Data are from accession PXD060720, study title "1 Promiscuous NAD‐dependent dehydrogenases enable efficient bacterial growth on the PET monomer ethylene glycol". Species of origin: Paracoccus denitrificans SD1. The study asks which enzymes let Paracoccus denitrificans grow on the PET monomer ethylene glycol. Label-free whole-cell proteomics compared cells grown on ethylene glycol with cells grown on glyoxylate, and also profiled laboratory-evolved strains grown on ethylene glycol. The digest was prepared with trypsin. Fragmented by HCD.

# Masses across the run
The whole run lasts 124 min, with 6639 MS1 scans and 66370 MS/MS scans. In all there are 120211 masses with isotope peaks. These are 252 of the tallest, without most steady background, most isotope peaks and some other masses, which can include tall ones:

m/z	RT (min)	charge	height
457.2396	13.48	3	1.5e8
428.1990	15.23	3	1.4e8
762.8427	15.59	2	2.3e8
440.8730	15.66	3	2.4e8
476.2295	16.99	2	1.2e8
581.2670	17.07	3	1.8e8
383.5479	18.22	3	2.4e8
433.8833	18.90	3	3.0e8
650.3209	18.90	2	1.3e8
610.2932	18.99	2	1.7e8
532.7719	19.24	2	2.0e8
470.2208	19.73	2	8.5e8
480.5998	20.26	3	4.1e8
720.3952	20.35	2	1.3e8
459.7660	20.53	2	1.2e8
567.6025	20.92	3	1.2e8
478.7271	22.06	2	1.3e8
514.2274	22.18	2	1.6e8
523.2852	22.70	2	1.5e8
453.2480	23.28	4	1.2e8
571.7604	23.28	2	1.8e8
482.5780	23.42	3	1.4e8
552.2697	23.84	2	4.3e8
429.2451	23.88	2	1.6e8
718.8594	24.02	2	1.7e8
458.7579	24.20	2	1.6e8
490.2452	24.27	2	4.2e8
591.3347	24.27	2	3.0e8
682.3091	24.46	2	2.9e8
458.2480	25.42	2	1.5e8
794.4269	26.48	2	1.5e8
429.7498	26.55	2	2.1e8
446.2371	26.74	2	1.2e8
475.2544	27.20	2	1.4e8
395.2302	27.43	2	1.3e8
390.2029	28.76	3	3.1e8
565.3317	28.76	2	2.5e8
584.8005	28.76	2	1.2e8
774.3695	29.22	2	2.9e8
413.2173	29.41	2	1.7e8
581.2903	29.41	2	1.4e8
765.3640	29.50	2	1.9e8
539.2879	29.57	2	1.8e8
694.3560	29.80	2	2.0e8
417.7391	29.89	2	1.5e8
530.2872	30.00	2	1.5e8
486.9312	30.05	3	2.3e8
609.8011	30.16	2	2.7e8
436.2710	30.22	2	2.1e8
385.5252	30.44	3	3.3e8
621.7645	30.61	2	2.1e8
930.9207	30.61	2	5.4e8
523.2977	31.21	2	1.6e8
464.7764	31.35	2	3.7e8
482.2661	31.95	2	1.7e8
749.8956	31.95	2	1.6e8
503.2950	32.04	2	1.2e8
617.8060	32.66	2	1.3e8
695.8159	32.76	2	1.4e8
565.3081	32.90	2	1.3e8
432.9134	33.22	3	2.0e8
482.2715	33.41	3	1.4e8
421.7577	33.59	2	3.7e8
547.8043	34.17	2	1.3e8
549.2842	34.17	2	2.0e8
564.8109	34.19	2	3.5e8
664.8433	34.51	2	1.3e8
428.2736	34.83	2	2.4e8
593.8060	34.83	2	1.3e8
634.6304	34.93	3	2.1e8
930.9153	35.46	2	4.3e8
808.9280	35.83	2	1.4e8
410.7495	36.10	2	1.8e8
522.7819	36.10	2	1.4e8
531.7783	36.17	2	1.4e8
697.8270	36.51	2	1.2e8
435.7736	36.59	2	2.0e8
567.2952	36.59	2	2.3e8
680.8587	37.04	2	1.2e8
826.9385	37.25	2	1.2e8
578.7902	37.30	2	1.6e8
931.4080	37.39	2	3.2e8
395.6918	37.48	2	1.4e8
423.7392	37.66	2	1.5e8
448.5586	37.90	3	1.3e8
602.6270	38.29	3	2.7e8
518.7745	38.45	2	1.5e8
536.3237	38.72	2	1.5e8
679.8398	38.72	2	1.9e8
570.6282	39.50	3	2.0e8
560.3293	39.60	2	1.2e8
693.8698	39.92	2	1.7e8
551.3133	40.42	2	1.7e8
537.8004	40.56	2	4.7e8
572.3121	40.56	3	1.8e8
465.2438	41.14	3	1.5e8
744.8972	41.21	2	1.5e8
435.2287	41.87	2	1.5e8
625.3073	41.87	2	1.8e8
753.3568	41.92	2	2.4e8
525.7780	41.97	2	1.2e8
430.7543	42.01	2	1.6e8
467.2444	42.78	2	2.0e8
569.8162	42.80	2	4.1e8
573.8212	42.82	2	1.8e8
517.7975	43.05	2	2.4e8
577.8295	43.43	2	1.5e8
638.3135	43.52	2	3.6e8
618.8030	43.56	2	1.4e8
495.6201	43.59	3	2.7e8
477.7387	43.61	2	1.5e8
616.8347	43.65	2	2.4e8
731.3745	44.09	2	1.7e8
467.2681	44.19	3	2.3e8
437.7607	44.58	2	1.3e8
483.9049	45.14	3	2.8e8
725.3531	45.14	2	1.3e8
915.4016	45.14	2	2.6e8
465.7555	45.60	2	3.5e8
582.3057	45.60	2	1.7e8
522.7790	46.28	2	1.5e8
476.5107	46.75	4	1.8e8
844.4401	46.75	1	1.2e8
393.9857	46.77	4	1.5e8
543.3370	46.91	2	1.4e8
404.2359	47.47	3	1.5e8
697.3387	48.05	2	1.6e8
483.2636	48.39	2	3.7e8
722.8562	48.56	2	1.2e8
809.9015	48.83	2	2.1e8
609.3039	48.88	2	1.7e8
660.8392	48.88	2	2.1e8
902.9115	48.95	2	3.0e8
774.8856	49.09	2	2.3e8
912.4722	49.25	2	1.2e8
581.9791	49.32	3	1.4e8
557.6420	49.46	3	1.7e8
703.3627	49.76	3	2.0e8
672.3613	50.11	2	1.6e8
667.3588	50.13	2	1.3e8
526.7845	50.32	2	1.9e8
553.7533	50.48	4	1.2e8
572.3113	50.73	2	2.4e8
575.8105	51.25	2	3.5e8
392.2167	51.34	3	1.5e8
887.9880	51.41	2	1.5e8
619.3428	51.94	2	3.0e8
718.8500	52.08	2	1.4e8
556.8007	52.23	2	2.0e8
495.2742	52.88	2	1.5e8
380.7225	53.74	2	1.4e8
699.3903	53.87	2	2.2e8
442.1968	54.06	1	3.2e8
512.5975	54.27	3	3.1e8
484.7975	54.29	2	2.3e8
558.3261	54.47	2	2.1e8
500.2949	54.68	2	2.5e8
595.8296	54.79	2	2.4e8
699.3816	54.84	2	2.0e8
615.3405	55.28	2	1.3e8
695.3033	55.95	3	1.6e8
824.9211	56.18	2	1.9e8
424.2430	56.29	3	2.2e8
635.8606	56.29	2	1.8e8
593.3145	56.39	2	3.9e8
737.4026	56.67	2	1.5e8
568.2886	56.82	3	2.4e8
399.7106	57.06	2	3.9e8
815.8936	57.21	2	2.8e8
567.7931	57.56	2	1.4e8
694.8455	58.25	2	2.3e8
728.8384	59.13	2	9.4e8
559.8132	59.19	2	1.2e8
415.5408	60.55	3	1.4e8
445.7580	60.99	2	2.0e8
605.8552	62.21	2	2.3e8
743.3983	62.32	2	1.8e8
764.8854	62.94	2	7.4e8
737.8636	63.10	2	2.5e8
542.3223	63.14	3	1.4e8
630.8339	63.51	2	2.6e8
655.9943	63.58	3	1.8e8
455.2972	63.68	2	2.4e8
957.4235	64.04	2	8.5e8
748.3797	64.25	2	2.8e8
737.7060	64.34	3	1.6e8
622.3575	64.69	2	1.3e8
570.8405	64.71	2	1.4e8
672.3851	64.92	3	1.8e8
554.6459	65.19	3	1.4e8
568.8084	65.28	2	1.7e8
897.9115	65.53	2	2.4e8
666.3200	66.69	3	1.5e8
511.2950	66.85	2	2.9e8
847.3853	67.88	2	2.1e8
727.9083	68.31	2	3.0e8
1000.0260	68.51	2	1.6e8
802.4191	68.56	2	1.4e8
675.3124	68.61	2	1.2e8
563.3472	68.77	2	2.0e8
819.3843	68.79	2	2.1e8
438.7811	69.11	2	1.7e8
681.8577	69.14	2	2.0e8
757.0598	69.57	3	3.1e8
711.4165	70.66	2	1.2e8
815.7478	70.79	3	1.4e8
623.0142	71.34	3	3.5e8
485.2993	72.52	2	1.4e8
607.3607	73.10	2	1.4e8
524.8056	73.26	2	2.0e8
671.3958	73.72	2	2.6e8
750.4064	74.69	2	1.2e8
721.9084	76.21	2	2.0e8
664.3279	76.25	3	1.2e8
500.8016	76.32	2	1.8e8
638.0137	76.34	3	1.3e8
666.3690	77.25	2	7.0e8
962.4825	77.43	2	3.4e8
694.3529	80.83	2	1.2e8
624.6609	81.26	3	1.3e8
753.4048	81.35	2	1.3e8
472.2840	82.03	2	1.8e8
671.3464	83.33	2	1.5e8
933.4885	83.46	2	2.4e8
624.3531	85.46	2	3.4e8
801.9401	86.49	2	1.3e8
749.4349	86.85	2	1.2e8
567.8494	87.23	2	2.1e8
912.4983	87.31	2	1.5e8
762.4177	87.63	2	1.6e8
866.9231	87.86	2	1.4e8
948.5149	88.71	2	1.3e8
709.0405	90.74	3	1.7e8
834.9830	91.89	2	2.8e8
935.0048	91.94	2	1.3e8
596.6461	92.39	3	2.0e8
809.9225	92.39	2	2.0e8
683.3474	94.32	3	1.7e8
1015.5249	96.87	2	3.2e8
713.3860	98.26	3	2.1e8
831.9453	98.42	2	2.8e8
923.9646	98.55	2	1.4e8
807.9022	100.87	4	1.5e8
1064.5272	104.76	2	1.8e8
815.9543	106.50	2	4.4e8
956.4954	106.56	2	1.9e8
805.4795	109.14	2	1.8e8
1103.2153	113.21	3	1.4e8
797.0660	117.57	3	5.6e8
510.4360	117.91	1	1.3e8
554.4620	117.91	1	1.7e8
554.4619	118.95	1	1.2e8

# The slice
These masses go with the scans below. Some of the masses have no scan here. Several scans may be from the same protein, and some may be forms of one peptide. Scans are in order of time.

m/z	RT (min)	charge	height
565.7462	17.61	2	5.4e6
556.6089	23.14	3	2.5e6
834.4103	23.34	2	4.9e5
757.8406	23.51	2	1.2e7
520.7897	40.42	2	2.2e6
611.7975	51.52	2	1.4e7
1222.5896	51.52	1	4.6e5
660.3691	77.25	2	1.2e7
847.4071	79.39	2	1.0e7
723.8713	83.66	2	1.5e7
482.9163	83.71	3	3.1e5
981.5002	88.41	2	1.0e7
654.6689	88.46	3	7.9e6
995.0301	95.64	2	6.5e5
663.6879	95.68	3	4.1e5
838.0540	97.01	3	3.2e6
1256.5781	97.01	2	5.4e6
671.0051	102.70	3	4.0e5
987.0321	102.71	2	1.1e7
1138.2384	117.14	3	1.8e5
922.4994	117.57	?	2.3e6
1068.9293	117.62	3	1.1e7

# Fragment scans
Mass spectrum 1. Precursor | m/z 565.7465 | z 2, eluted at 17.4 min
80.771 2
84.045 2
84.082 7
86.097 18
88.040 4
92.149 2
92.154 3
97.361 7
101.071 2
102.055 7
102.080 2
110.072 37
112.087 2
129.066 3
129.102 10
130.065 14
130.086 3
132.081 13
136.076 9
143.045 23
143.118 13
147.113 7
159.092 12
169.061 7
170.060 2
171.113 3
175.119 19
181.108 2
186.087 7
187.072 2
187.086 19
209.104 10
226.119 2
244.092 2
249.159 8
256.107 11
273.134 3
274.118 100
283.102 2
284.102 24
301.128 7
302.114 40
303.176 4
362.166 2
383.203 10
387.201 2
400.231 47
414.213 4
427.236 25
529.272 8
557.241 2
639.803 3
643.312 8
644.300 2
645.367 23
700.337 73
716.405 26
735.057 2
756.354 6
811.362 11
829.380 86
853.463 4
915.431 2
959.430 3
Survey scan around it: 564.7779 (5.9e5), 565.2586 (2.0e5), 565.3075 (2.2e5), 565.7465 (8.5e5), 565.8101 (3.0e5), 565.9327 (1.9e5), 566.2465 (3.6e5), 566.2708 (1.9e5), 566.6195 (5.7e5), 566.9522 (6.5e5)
Leading candidate: DWEGNEPQR
Confidence: high
Runners-up: none
Protein: Catalase-peroxidase (katG, A1B4Z0)
What each peak is:
175.119 y1
303.176 y2
400.231 y3
529.272 y4
643.312 y5
700.337 y6
829.380 y7
302.114 b2
383.203 y3-NH3
811.362 y7-H2O
284.102 b2-H2O
88.040 a1
274.118 a2
169.061 internal EG-H2O
187.072 internal EG
226.119 internal PQ
244.092 internal NE
84.045 immonium E-H2O
101.071 immonium Q
102.055 immonium E
112.087 immonium R-NH3
159.092 immonium W

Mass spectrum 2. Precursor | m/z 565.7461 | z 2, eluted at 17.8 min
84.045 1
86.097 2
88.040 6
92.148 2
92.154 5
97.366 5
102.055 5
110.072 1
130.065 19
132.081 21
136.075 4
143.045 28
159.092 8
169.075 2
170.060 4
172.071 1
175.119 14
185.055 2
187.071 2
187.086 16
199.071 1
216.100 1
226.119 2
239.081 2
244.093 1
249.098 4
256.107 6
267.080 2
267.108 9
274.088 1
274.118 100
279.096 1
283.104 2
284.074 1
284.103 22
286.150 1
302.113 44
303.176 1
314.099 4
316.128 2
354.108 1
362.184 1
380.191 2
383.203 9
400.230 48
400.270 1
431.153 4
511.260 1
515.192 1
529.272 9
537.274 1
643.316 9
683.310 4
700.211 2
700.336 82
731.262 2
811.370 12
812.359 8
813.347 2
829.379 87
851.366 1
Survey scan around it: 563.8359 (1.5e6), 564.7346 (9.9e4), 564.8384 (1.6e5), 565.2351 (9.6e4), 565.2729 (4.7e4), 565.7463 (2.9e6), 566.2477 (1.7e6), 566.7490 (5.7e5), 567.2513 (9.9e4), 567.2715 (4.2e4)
Same precursor as scan 1 and at about the same time. Shared peaks include that scan's b2, y1, y2, y3, y4, y5, y6 and y7.
Leading candidate: DWEGNEPQR
Confidence: high
Runners-up: none
Protein: Catalase-peroxidase (katG, A1B4Z0)
What each peak is:
175.119 y1
303.176 y2
400.230 y3
529.272 y4
643.316 y5
700.336 y6
829.379 y7
302.113 b2
431.153 b3
731.262 b6
286.150 y2-NH3
383.203 y3-NH3
511.260 y4-H2O
683.310 y6-NH3
811.370 y7-H2O
812.359 y7-NH3
284.103 b2-H2O
88.040 a1
274.118 a2
172.071 internal GN
187.071 internal EG
226.119 internal PQ
244.093 internal NE
316.128 internal WE
84.045 immonium E-H2O
102.055 immonium E
159.092 immonium W

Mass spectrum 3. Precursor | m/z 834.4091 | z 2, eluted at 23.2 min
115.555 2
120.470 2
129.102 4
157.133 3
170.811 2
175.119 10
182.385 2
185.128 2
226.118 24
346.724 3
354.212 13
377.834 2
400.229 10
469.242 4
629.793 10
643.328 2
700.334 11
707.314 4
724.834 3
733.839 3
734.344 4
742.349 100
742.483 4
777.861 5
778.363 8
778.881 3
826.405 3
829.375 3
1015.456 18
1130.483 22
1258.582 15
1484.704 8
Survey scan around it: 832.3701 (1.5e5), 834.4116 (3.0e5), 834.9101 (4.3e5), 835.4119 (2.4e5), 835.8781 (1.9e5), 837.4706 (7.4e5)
Relative to scan 1, the neutral mass is about 537.33 Da heavier. Recurring here: that scan's y1, y3, y6 and y7.
Leading candidate: LAPQKDWEGNEPQR
Confidence: high
Runners-up: none
Protein: Catalase-peroxidase (katG, A1B4Z0)
What each peak is:
175.119 y1
400.229 y3
700.334 y6
829.375 y7
1015.456 y8
1130.483 y9
1258.582 y10
629.793 y10 2+
742.349 y12 2+
777.861 y13 2+
185.128 b2
733.839 y12-NH3 2+
157.133 a2
226.118 internal PQ
354.212 internal PQK
469.242 internal PQKD
734.344 y12-NH3 2+ M+1
778.363 y13 2+ M+1

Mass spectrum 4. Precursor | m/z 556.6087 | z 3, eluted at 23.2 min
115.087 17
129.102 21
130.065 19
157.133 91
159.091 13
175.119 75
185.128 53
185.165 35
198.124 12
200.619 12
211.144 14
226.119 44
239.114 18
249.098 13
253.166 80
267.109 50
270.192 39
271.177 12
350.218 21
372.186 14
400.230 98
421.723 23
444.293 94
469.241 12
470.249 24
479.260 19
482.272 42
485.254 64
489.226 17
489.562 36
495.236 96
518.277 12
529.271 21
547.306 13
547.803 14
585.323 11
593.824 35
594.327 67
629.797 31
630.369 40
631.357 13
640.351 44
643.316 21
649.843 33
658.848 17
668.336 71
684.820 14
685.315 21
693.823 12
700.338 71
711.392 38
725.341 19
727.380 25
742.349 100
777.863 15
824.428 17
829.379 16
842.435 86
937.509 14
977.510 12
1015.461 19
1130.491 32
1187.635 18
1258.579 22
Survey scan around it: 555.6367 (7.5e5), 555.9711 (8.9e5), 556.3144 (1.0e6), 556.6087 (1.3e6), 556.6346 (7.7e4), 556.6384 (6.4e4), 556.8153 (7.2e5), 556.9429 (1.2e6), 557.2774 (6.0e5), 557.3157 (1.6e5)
The same neutral mass as scan 3, at another charge and at about the same time. The peaks in common include that scan's y6, y7, y8, y9, y10, y10 2+, y12 2+ and y13 2+.
Leading candidate: LAPQKDWEGNEPQR
Confidence: high
Runners-up: none
Protein: Catalase-peroxidase (katG, A1B4Z0)
What each peak is:
175.119 y1
400.230 y3
200.619 y3 2+
529.271 y4
643.316 y5
700.338 y6
829.379 y7
1015.461 y8
1130.491 y9
1258.579 y10
629.797 y10 2+
693.823 y11 2+
742.349 y12 2+
495.236 y12 3+
777.863 y13 2+
185.128 b2
684.820 y11-H2O 2+
685.315 y11-NH3 2+
157.133 a2
372.186 internal QKD
469.241 internal PQKD
159.091 immonium W
Probable second peptide in the scan: LVHEPLAGHAGIGHTR, charge 3, m/z 555.64; its peaks: b3 350.218, y4 470.249, b4 479.260, y6 640.351, y7 711.392

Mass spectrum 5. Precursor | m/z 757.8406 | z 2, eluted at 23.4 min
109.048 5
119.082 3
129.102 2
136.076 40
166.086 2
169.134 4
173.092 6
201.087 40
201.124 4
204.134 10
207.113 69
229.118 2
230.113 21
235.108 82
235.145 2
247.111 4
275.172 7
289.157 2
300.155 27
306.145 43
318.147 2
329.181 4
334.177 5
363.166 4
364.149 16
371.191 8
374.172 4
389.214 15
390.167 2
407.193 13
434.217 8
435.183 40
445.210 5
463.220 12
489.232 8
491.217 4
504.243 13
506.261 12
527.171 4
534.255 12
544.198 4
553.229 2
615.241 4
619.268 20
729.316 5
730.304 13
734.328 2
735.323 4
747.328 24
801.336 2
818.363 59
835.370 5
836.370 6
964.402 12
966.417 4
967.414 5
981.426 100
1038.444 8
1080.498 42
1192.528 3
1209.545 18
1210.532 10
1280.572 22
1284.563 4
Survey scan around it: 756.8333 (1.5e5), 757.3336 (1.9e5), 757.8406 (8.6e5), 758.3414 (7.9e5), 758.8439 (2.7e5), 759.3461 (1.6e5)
Leading candidate: AYAEVYAQDDNAGK
Confidence: high
Runners-up: none
Protein: Catalase-peroxidase (katG, A1B4Z0)
What each peak is:
204.134 y2
275.172 y3
389.214 y4
504.243 y5
619.268 y6
747.328 y7
818.363 y8
981.426 y9
491.217 y9 2+
1080.498 y10
1209.545 y11
1280.572 y12
235.108 b2
306.145 b3
435.183 b4
534.255 b5
129.102 y1-H2O
729.316 y7-H2O
730.304 y7-NH3
801.336 y8-NH3
964.402 y9-NH3
207.113 a2
407.193 a4
506.261 a5
173.092 internal AE-CO
201.087 internal AE
201.124 internal EV-CO
229.118 internal EV
300.155 internal AEV
334.177 internal VYA
363.166 internal YAQ
364.149 internal YAE
463.220 internal YAEV
136.076 immonium Y

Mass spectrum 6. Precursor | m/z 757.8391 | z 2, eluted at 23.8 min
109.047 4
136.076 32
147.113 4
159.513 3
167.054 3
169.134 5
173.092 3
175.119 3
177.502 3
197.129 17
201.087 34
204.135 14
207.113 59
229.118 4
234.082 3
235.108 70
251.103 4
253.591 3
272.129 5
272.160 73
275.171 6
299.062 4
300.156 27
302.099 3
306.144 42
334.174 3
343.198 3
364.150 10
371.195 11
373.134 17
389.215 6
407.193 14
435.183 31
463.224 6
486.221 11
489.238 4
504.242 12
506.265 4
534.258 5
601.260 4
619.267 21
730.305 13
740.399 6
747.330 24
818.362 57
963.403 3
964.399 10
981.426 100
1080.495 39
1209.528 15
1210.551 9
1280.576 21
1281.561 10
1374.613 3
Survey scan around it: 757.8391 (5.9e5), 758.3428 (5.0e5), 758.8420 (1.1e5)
The same precursor as scan 5 and at about the same time. Shared peaks include scan 5's y5, y6, y7, y8, y9, y10, y11 and y12.
Leading candidate: AYAEVYAQDDNAGK
Confidence: high
Runners-up: none
Protein: Catalase-peroxidase (katG, A1B4Z0)
What each peak is:
147.113 y1
204.135 y2
275.171 y3
389.215 y4
504.242 y5
619.267 y6
747.330 y7
818.362 y8
981.426 y9
1080.495 y10
1209.528 y11
1280.576 y12
235.108 b2
306.144 b3
435.183 b4
534.258 b5
601.260 y6-H2O
730.305 y7-NH3
964.399 y9-NH3
207.113 a2
407.193 a4
173.092 internal AE-CO
201.087 internal AE
229.118 internal EV
300.156 internal AEV
334.174 internal VYA
364.150 internal YAE
136.076 immonium Y

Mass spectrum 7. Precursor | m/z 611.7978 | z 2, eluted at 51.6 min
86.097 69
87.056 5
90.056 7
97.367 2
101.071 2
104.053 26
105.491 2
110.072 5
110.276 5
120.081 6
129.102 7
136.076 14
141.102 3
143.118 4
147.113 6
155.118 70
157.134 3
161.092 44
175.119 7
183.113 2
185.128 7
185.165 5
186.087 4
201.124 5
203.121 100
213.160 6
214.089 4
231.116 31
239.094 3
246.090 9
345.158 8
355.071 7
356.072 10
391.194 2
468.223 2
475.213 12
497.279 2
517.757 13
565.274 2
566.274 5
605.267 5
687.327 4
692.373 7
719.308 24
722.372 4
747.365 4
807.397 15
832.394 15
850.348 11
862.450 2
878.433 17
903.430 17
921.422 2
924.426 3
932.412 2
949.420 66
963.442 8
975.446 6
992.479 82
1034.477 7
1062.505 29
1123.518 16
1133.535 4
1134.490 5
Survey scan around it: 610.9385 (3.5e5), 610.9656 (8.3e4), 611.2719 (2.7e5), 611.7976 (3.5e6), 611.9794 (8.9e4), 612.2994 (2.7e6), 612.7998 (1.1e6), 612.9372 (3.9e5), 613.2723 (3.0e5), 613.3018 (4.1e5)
Leading candidate: VMNADRFDLAA
Confidence: high
Runners-up: none
Protein: Catalase-peroxidase (katG, A1B4Z0)
What each peak is:
90.056 y1
161.092 y2
692.373 y6
807.397 y7
878.433 y8
992.479 y9
1123.518 y10
231.116 b2
345.158 b3
687.327 b6
949.420 b8
475.213 b8 2+
1062.505 b9
1133.535 b10
975.446 y9-NH3
203.121 a2
921.422 a8
157.134 internal LA-CO
185.128 internal LA
186.087 internal NA
246.090 internal MN
86.097 immonium L/I
87.056 immonium N
104.053 immonium M
120.081 immonium F

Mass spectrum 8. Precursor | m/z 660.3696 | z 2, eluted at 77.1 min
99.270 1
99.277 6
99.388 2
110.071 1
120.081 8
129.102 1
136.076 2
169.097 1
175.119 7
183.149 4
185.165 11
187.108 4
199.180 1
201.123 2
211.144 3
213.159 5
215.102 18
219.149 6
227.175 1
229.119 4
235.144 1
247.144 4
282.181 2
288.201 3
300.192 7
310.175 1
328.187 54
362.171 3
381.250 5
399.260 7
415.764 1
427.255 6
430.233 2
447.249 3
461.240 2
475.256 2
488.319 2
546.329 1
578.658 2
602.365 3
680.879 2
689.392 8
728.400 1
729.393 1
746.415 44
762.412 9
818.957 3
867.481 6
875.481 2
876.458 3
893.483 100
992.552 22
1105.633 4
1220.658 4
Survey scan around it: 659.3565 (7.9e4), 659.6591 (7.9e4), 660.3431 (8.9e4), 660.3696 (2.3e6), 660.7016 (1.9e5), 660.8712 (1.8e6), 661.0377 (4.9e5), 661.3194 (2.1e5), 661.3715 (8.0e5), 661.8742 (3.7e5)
Leading candidate: VDLVFGSNSILR
Confidence: high
Runners-up: none
Protein: Catalase-peroxidase (katG, A1B4Z0)
What each peak is:
175.119 y1
288.201 y2
488.319 y4
602.365 y5
689.392 y6
746.415 y7
893.483 y8
447.249 y8 2+
992.552 y9
1105.633 y10
1220.658 y11
215.102 b2
328.187 b3
427.255 b4
728.400 y7-H2O
729.393 y7-NH3
875.481 y8-H2O
876.458 y8-NH3
310.175 b3-H2O
187.108 a2
300.192 a3
399.260 a4
185.165 internal LV-CO
199.180 internal IL-CO
201.123 internal SI
213.159 internal LV
219.149 internal VF-CO
227.175 internal IL
229.119 internal DL
247.144 internal VF
475.256 internal DLVF
120.081 immonium F

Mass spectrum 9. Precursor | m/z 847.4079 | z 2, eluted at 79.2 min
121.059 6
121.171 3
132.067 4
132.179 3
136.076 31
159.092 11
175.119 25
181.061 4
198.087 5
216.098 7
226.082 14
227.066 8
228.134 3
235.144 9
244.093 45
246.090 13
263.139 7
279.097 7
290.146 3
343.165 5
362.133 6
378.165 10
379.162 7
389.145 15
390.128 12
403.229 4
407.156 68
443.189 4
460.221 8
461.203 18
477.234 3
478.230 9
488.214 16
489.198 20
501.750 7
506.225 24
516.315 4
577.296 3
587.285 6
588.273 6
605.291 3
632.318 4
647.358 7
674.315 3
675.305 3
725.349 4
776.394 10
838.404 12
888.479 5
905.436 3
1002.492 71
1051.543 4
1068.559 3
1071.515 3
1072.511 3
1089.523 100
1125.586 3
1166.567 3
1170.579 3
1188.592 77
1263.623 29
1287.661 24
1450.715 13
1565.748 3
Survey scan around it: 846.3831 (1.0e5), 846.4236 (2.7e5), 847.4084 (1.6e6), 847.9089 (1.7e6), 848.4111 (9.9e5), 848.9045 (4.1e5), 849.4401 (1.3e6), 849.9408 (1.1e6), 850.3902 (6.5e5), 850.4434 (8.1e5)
Leading candidate: QDYVVSPEEMLLDR
Confidence: high
Runners-up: none
Protein: Catalase-peroxidase (katG, A1B4Z0)
What each peak is:
175.119 y1
290.146 y2
403.229 y3
516.315 y4
647.358 y5
776.394 y6
905.436 y7
1002.492 y8
501.750 y8 2+
1089.523 y9
1188.592 y10
1287.661 y11
1450.715 y12
1565.748 y13
244.093 b2
407.156 b3
506.225 b4
605.291 b5
1071.515 y9-H2O
1170.579 y10-H2O
226.082 b2-H2O
227.066 b2-NH3
389.145 b3-H2O
390.128 b3-NH3
488.214 b4-H2O
489.198 b4-NH3
587.285 b5-H2O
674.315 b6-H2O
216.098 a2
379.162 a3
478.230 a4
577.296 a5
838.404 precursor-H2O 2+
235.144 internal YV-CO
263.139 internal YV
279.097 internal DY
378.165 internal DYV
477.234 internal DYVV
136.076 immonium Y
1072.511 y9-H2O M+1

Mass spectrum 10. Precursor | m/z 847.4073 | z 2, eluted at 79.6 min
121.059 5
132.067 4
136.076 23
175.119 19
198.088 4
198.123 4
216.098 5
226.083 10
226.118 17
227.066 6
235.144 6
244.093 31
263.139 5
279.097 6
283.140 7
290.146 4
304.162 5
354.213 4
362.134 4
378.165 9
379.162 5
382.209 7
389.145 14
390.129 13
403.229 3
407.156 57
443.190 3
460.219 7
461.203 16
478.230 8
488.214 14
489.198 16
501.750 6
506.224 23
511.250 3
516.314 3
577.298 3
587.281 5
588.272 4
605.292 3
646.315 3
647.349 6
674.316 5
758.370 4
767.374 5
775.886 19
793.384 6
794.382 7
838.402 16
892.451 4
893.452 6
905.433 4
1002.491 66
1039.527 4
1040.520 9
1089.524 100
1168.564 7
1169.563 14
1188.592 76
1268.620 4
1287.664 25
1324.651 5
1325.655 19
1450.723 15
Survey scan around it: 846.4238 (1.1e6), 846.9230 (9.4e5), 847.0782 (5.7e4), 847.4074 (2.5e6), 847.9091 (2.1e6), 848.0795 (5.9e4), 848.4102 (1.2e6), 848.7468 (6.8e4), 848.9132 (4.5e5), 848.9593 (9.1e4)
Same precursor as scan 9 and at about the same time. Recurring here: that scan's y5, y7, y8, y8 2+, y9, y10, y11 and y12.
Leading candidate: QDYVVSPEEMLLDR
Confidence: high
Runners-up: none
Protein: Catalase-peroxidase (katG, A1B4Z0)
What each peak is:
175.119 y1
290.146 y2
403.229 y3
516.314 y4
647.349 y5
905.433 y7
1002.491 y8
501.750 y8 2+
1089.524 y9
1188.592 y10
1287.664 y11
1450.723 y12
244.093 b2
407.156 b3
506.224 b4
605.292 b5
226.083 b2-H2O
227.066 b2-NH3
389.145 b3-H2O
390.129 b3-NH3
488.214 b4-H2O
489.198 b4-NH3
587.281 b5-H2O
588.272 b5-NH3
674.316 b6-H2O
216.098 a2
379.162 a3
478.230 a4
577.298 a5
838.402 precursor-H2O 2+
235.144 internal YV-CO
263.139 internal YV
279.097 internal DY
378.165 internal DYV
136.076 immonium Y

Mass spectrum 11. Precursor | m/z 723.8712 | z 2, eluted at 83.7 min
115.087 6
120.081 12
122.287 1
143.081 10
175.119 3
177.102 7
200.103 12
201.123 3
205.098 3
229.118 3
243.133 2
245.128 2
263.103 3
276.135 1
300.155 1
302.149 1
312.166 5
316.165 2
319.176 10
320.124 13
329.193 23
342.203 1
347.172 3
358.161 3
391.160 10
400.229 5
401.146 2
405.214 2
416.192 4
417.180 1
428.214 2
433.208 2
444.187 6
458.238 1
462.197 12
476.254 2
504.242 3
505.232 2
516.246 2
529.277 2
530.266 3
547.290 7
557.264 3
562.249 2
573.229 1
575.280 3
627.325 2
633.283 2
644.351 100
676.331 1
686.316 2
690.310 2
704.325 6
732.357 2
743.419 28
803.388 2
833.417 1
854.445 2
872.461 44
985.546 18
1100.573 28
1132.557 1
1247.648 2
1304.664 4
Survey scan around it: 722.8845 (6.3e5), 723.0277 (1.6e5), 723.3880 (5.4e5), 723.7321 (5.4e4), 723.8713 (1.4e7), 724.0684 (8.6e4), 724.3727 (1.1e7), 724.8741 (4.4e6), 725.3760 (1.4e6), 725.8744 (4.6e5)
Leading candidate: AAGFDIEVPFAPGR
Confidence: high
Runners-up: none
Protein: Catalase-peroxidase (katG, A1B4Z0)
What each peak is:
175.119 y1
329.193 y3
400.229 y4
644.351 y6
743.419 y7
872.461 y8
985.546 y9
1100.573 y10
1247.648 y11
1304.664 y12
143.081 b2
200.103 b3
347.172 b4
462.197 b5
575.280 b6
704.325 b7
803.388 b8
312.166 y3-NH3
627.325 y6-NH3
854.445 y8-H2O
444.187 b5-H2O
686.316 b7-H2O
115.087 a2
319.176 a4
547.290 a6
676.331 a7
177.102 internal GF-CO
201.123 internal DI-CO
205.098 internal GF
229.118 internal DI
243.133 internal IE
245.128 internal PF
263.103 internal FD
276.135 internal AGF
316.165 internal PFA
320.124 internal GFD
342.203 internal IEV
358.161 internal DIE
391.160 internal AGFD
433.208 internal GFDI
505.232 internal FDIE
120.081 immonium F

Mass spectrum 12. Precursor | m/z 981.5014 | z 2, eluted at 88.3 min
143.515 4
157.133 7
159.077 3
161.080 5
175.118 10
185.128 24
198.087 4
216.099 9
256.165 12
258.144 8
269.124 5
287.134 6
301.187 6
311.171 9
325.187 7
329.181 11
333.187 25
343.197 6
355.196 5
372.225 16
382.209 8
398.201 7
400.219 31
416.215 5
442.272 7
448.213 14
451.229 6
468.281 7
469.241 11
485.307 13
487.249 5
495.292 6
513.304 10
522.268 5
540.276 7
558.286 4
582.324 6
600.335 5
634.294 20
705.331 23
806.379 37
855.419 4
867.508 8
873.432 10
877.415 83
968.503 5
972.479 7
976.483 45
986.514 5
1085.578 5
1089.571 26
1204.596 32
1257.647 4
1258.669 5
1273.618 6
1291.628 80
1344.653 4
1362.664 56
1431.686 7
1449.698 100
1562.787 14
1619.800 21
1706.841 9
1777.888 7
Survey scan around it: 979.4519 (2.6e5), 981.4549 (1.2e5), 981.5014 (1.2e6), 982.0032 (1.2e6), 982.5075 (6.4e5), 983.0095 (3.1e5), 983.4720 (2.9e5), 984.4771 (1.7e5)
Leading candidate: IAASGLSASDLVATAWDSAR
Confidence: high
Runners-up: none
Protein: Catalase-peroxidase (katG, A1B4Z0)
What each peak is:
175.118 y1
333.187 y3
448.213 y4
634.294 y5
705.331 y6
806.379 y7
877.415 y8
976.483 y9
1089.571 y10
1204.596 y11
1291.628 y12
1362.664 y13
1449.698 y14
1562.787 y15
1619.800 y16
1706.841 y17
185.128 b2
256.165 b3
343.197 b4
400.219 b5
513.304 b6
600.335 b7
873.432 b10
986.514 b11
1085.578 b12
1273.618 y12-H2O
1344.653 y13-H2O
1431.686 y14-H2O
325.187 b4-H2O
382.209 b5-H2O
495.292 b6-H2O
582.324 b7-H2O
855.419 b10-H2O
968.503 b11-H2O
157.133 a2
372.225 a5
485.307 a6
159.077 internal AS
198.087 internal ASG-H2O
216.099 internal ASG
258.144 internal SGL
287.134 internal AASG
329.181 internal ASGL

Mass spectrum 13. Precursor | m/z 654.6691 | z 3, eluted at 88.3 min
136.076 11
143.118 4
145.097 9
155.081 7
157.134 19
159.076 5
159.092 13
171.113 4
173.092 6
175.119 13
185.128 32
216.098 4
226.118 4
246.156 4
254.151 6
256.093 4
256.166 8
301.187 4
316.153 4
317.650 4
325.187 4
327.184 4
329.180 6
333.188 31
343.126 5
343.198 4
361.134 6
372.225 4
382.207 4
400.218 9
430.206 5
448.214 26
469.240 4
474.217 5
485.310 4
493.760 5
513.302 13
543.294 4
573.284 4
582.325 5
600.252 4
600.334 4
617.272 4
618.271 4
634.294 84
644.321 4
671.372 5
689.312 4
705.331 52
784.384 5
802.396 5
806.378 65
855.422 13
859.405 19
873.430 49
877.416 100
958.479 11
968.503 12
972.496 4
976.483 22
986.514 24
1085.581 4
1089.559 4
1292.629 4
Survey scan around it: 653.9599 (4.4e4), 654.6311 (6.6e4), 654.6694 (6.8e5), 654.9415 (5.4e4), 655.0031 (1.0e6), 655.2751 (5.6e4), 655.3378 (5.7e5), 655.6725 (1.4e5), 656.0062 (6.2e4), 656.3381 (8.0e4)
Same neutral mass as scan 12, in a different charge state and at about the same time. Shared peaks include scan 12's y3, y4, y5, y6, y7, y8, y9 and y10.
Leading candidate: IAASGLSASDLVATAWDSAR
Confidence: high
Runners-up: none
Protein: Catalase-peroxidase (katG, A1B4Z0)
What each peak is:
175.119 y1
246.156 y2
333.188 y3
448.214 y4
634.294 y5
317.650 y5 2+
705.331 y6
806.378 y7
877.416 y8
976.483 y9
1089.559 y10
185.128 b2
256.166 b3
343.198 b4
400.218 b5
513.302 b6
600.334 b7
671.372 b8
873.430 b10
986.514 b11
1085.581 b12
430.206 y4-H2O
216.098 y4-NH3 2+
617.272 y5-NH3
859.405 y8-H2O
958.479 y9-H2O
325.187 b4-H2O
382.207 b5-H2O
582.325 b7-H2O
855.422 b10-H2O
968.503 b11-H2O
157.134 a2
372.225 a5
485.310 a6
143.118 internal GL-CO
145.097 internal AT-CO
155.081 internal AT-H2O
159.076 internal AS
171.113 internal GL
173.092 internal AT
329.180 internal ASGL
361.134 internal SASD
159.092 immonium W

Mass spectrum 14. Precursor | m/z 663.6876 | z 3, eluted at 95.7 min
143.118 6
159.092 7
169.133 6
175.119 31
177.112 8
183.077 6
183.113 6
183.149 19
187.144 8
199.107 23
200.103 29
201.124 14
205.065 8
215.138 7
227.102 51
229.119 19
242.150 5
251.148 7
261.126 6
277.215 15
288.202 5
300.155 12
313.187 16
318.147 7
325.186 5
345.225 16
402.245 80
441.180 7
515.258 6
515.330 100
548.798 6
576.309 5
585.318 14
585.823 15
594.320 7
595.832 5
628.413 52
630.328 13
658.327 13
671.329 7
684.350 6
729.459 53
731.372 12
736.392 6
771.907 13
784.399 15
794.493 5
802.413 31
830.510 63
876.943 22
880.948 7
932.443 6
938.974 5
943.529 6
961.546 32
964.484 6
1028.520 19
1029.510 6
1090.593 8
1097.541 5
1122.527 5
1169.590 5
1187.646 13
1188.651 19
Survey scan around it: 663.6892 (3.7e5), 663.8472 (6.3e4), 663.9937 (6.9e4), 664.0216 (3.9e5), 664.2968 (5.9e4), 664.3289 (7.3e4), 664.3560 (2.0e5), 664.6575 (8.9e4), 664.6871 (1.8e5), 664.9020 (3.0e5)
Leading candidate: AQLM(ox)GLTAPEMTTLIGGLR
Confidence: high
Runners-up: none
Protein: Catalase-peroxidase (katG, A1B4Z0)
What each peak is:
175.119 y1
288.202 y2
345.225 y3
402.245 y4
515.330 y5
628.413 y6
729.459 y7
830.510 y8
961.546 y9
1090.593 y10
1187.646 y11
594.320 y11 2+
200.103 b2
313.187 b3
630.328 b6
731.372 b7
802.413 b8
585.318 y11-H2O 2+
183.077 b2-NH3
784.399 b8-H2O
187.144 internal LT-CO
199.107 internal PE-CO
205.065 internal M(ox)G
215.138 internal LT
227.102 internal PE
242.150 internal QL
261.126 internal LM(ox)
318.147 internal LM(ox)G
585.823 y11-H2O 2+ M+1

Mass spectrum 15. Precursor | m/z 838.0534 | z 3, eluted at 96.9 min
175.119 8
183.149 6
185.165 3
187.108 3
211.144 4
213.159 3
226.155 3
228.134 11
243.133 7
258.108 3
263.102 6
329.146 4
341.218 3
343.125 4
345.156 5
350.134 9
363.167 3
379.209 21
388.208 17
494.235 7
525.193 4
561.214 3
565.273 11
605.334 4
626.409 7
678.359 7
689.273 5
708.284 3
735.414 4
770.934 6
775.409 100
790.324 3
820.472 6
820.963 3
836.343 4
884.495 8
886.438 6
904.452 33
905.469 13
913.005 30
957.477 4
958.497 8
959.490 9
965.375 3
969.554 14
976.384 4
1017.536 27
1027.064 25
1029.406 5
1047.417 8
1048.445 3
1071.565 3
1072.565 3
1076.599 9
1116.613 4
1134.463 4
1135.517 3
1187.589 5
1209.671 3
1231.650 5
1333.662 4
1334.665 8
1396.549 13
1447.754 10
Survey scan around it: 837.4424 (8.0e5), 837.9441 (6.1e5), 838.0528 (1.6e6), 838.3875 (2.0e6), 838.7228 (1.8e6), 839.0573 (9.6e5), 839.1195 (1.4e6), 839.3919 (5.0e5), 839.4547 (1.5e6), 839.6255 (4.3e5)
Leading candidate: GDSTAEQTDAASFDVLEPLADGFR
Confidence: high
Runners-up: none
Protein: Catalase-peroxidase (katG, A1B4Z0)
What each peak is:
175.119 y1
379.209 y3
494.235 y4
565.273 y5
678.359 y6
775.409 y7
388.208 y7 2+
904.452 y8
1017.536 y9
1116.613 y10
561.214 b6
689.273 b7
790.324 b8
976.384 b10
1047.417 b11
1134.463 b12
1396.549 b14
886.438 y8-H2O
343.125 b4-H2O
1029.406 b11-H2O
183.149 internal PL-CO
185.165 internal VL-CO
211.144 internal PL
213.159 internal VL
243.133 internal LE
258.108 internal EQ
263.102 internal FD
329.146 internal AEQ
350.134 internal SFD

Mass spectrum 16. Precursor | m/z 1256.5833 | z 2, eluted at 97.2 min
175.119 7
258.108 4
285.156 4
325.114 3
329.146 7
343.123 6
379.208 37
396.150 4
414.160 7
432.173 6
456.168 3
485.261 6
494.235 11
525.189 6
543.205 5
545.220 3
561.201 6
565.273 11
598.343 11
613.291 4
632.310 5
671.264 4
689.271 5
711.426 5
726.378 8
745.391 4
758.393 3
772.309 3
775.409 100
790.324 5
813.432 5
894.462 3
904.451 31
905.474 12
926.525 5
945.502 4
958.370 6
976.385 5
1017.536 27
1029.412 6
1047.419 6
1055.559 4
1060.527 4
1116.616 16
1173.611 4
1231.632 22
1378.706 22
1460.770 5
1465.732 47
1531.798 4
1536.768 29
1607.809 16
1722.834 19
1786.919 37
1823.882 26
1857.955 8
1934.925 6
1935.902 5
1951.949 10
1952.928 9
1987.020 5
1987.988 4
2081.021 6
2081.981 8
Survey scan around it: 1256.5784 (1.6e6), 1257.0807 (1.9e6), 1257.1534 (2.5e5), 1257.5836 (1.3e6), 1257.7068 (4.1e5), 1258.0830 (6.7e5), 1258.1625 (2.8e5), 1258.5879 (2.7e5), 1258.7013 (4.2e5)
The same neutral mass as scan 15, at another charge and at about the same time. Recurring here: that scan's b11, y1, y3, y4, y5, y7, y8 and y9.
Leading candidate: GDSTAEQTDAASFDVLEPLADGFR
Confidence: fairly high
Runners-up: none
Protein: Catalase-peroxidase (katG, A1B4Z0)
What each peak is:
175.119 y1
379.208 y3
494.235 y4
565.273 y5
775.409 y7
904.451 y8
1017.536 y9
1231.632 y11
1378.706 y12
1465.732 y13
1536.768 y14
1607.809 y15
1722.834 y16
1823.882 y17
1951.949 y18
432.173 b5
689.271 b7
790.324 b8
976.385 b10
1047.419 b11
1934.925 y18-NH3
343.123 b4-H2O
414.160 b5-H2O
543.205 b6-H2O
671.264 b7-H2O
772.309 b8-H2O
958.370 b10-H2O
1029.412 b11-H2O
258.108 internal EQ
329.146 internal AEQ

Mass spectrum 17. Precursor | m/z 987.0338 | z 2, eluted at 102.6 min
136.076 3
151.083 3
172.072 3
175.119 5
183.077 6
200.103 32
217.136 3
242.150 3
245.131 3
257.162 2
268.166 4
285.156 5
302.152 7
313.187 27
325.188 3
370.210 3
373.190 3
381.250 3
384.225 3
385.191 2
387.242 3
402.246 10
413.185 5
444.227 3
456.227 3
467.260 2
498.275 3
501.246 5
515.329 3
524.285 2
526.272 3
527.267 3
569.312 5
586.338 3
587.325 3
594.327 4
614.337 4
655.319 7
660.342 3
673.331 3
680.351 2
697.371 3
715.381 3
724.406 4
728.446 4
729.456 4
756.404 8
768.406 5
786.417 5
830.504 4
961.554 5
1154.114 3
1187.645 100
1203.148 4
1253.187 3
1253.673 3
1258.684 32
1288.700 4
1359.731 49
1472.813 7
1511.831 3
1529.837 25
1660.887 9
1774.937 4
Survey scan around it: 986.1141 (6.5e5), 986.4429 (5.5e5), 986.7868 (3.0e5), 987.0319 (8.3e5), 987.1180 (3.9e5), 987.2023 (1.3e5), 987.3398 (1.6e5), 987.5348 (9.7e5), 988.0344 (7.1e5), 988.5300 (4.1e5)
Against scan 14, this peptide measures about 15.99 Da lighter. Shared peaks include scan 14's y1, y4, y5, y7, y8, y9, y11 and y11 2+. Moved by the same mass: scan 14's b6 to 614.337, b7 to 715.381, b8 to 786.417.
Leading candidate: AQLMGLTAPEMTTLIGGLR
Confidence: high
Runners-up: none
Protein: Catalase-peroxidase (katG, A1B4Z0)
What each peak is:
175.119 y1
402.246 y4
515.329 y5
729.456 y7
830.504 y8
961.554 y9
1187.645 y11
594.327 y11 2+
1258.684 y12
1359.731 y13
1472.813 y14
1529.837 y15
1660.887 y16
200.103 b2
313.187 b3
444.227 b4
501.246 b5
614.337 b6
715.381 b7
786.417 b8
1511.831 y15-H2O
183.077 b2-NH3
697.371 b7-H2O
768.406 b8-H2O
586.338 a6
217.136 internal LM-CO
242.150 internal QL
245.131 internal LM
302.152 internal LMG
373.190 internal QLM

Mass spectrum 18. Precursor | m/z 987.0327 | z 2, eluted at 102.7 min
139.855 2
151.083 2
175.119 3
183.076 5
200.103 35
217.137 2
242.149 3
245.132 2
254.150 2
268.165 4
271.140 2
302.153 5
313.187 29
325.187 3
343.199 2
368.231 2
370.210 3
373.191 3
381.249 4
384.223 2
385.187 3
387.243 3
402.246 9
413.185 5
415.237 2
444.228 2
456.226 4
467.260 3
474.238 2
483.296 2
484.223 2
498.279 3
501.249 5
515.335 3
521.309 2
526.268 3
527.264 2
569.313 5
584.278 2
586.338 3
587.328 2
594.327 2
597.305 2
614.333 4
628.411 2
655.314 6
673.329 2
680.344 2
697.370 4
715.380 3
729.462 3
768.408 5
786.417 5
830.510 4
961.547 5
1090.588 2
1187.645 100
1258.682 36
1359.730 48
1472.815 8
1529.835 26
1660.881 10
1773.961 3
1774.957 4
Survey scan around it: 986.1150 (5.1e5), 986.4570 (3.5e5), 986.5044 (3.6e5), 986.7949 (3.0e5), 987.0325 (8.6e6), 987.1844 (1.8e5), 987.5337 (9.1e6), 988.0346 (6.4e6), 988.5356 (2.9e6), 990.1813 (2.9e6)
Same precursor as scan 17 and at about the same time. Recurring here: that scan's y9, y11, y11 2+, y12, y13, y14, y15 and y16.
Leading candidate: AQLMGLTAPEMTTLIGGLR
Confidence: high
Runners-up: none
Protein: Catalase-peroxidase (katG, A1B4Z0)
What each peak is:
175.119 y1
402.246 y4
515.335 y5
628.411 y6
729.462 y7
830.510 y8
961.547 y9
1090.588 y10
1187.645 y11
594.327 y11 2+
1258.682 y12
1359.730 y13
1472.815 y14
1529.835 y15
1660.881 y16
1773.961 y17
200.103 b2
313.187 b3
444.228 b4
501.249 b5
614.333 b6
715.380 b7
786.417 b8
183.076 b2-NH3
484.223 b5-NH3
597.305 b6-NH3
697.370 b7-H2O
768.408 b8-H2O
586.338 a6
217.137 internal LM-CO
242.149 internal QL
245.132 internal LM
302.153 internal LMG
343.199 internal GLTA
373.191 internal QLM
415.237 internal LMGL
1774.957 y17 M+1

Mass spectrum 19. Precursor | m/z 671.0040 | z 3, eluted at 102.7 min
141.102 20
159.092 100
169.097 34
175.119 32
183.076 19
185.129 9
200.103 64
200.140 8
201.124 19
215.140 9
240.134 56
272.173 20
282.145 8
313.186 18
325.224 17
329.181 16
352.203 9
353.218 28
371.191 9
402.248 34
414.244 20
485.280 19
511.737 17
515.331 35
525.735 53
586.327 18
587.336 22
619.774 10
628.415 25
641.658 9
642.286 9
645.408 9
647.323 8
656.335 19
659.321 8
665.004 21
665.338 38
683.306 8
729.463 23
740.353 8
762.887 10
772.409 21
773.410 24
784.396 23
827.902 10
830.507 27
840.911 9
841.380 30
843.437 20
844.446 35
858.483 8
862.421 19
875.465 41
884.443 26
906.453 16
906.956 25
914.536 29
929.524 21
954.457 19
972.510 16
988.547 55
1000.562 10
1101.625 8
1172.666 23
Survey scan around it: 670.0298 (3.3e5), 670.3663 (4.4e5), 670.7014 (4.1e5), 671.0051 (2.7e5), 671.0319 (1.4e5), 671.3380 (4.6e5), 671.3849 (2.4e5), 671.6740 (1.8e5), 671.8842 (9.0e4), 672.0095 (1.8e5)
Against scan 17, this peptide measures about 37.94 Da heavier. The peaks in common include scan 17's b2, b3, y1, y4, y5, y7 and y8.
Leading candidate: AQLMGLTAPEMTTLIGGLR, carrying a calcium ion in place of two protons (+37.947 Da) at an undetermined site
Confidence: fairly high
Runners-up: none
Protein: Catalase-peroxidase (katG, A1B4Z0)
What each peak is:
175.119 y1
402.248 y4
515.331 y5
628.415 y6
729.463 y7
830.507 y8
784.396 y15 2+
906.453 y17 2+
647.323 y18 3+
200.103 b2
313.186 b3
840.911 y16-H2O 2+
183.076 b2-NH3
665.004 precursor-H2O 3+
665.338 precursor-H2O 3+ M+1
906.956 y17 2+ M+1

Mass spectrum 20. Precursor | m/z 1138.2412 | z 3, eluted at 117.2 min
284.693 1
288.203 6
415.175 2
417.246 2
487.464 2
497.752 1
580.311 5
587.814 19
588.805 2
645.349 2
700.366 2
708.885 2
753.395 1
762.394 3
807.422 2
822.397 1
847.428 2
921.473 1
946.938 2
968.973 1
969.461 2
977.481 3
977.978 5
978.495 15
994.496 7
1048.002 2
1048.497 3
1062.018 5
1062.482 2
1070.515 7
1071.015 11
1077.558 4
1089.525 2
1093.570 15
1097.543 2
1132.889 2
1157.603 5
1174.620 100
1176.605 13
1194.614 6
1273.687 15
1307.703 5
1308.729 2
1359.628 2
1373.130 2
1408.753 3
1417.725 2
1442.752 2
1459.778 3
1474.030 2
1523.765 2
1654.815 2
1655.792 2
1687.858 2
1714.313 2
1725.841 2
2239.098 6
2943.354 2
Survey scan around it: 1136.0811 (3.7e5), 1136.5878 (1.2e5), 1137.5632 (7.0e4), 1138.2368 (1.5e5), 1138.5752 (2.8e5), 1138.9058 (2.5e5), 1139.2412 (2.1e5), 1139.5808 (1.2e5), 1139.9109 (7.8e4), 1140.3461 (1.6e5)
Leading candidate: KGALTNDFFVTLTDMANNWVPVGNNLYEIR
Confidence: high
Runners-up: none
Protein: Catalase-peroxidase (katG, A1B4Z0)
What each peak is:
288.203 y2
417.246 y3
580.311 y4
807.422 y6
921.473 y7
978.495 y8
1077.558 y9
1174.620 y10
587.814 y10 2+
1273.687 y11
1459.778 y12
1687.858 y14
700.366 b7
847.428 b8
994.496 b9
497.752 b9 2+
1093.570 b10
1194.614 b11
1307.703 b12
1408.753 b13
1523.765 b14
762.394 b14 2+
1654.815 b15
1725.841 b16
977.481 b18 2+
1070.515 b19 2+
2239.098 b20
1157.603 y10-NH3
1442.752 y12-NH3
1176.605 b11-H2O
588.805 b11-H2O 2+
645.349 b12-H2O 2+
753.395 b14-H2O 2+
968.973 b18-NH3 2+
1062.018 b19-NH3 2+
415.175 internal NNW
977.978 b18 2+ M+1
1071.015 b19 2+ M+1

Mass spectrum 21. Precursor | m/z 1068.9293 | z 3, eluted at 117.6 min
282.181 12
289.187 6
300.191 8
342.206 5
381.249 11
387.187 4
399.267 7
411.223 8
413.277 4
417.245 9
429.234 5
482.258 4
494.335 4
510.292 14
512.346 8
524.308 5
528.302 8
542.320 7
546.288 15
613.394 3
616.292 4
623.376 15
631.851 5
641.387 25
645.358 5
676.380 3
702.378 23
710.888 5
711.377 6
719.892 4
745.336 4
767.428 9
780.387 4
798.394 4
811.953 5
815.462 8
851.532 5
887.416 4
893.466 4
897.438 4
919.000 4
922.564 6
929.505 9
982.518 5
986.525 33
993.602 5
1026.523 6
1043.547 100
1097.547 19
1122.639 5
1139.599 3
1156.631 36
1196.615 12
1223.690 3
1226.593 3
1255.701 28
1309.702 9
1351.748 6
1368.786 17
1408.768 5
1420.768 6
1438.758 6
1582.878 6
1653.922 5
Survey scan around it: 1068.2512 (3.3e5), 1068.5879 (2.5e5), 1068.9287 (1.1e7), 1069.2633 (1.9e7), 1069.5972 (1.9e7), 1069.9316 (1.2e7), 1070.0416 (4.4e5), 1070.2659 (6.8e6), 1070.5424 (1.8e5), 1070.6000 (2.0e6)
Leading candidate: VLSVLEPIAAETGASLADVIVLGGNLGVEQAAK
Confidence: high
Runners-up: none
Protein: Catalase-peroxidase (katG, A1B4Z0)
What each peak is:
289.187 y3
417.245 y4
546.288 y5
645.358 y6
702.378 y7
815.462 y8
929.505 y9
986.525 y10
1043.547 y11
1156.631 y12
1255.701 y13
1368.786 y14
1582.878 y16
1653.922 y17
300.191 b3
512.346 b5
641.387 b6
922.564 b9
993.602 b10
1122.639 b11
1223.690 b12
1351.748 b14
1026.523 y11-NH3
1139.599 y12-NH3
676.380 y14-NH3 2+
919.000 y19-NH3 2+
282.181 b3-H2O
381.249 b4-H2O
494.335 b5-H2O
623.376 b6-H2O
1420.768 b15-H2O
613.394 a6
387.187 internal SLAD
411.223 internal EPIA
413.277 internal LSVL
429.234 internal SVLE
482.258 internal PIAAE

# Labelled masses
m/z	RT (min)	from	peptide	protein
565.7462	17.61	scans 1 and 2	DWEGNEPQR	katG
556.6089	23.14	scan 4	LAPQKDWEGNEPQR	katG
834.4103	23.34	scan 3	LAPQKDWEGNEPQR	katG
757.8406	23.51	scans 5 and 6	AYAEVYAQDDNAGK	katG
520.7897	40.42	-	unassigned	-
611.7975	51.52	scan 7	VMNADRFDLAA	katG
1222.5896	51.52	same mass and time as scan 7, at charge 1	VMNADRFDLAA	katG
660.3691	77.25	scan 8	VDLVFGSNSILR	katG
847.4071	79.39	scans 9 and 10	QDYVVSPEEMLLDR	katG
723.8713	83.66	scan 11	AAGFDIEVPFAPGR	katG
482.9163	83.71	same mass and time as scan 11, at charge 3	AAGFDIEVPFAPGR	katG
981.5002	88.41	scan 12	IAASGLSASDLVATAWDSAR	katG
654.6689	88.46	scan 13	IAASGLSASDLVATAWDSAR	katG
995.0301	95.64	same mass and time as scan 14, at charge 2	AQLM(ox)GLTAPEMTTLIGGLR	katG
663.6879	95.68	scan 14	AQLM(ox)GLTAPEMTTLIGGLR	katG
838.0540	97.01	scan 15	GDSTAEQTDAASFDVLEPLADGFR	katG
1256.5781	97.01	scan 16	GDSTAEQTDAASFDVLEPLADGFR	katG
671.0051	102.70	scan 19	AQLMGLTAPEMTTLIGGLR with a calcium ion in place of two protons (+37.947 Da) (unlocalised)	katG
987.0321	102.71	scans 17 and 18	AQLMGLTAPEMTTLIGGLR	katG
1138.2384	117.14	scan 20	KGALTNDFFVTLTDMANNWVPVGNNLYEIR	katG
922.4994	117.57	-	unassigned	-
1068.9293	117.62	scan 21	VLSVLEPIAAETGASLADVIVLGGNLGVEQAAK	katG

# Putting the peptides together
- Scans 1, 2, 3, 4, 5, 6, 7, 8, 9, 10, 11, 12, 13, 14, 15, 16, 17, 18, 19, 20 and 21: 12 peptides of Catalase-peroxidase (katG, A1B4Z0). These scans cover residues 456-475, 493-506, 510-580, 585-617, 635-664, 678-703 and 715-725 of its 725 residues.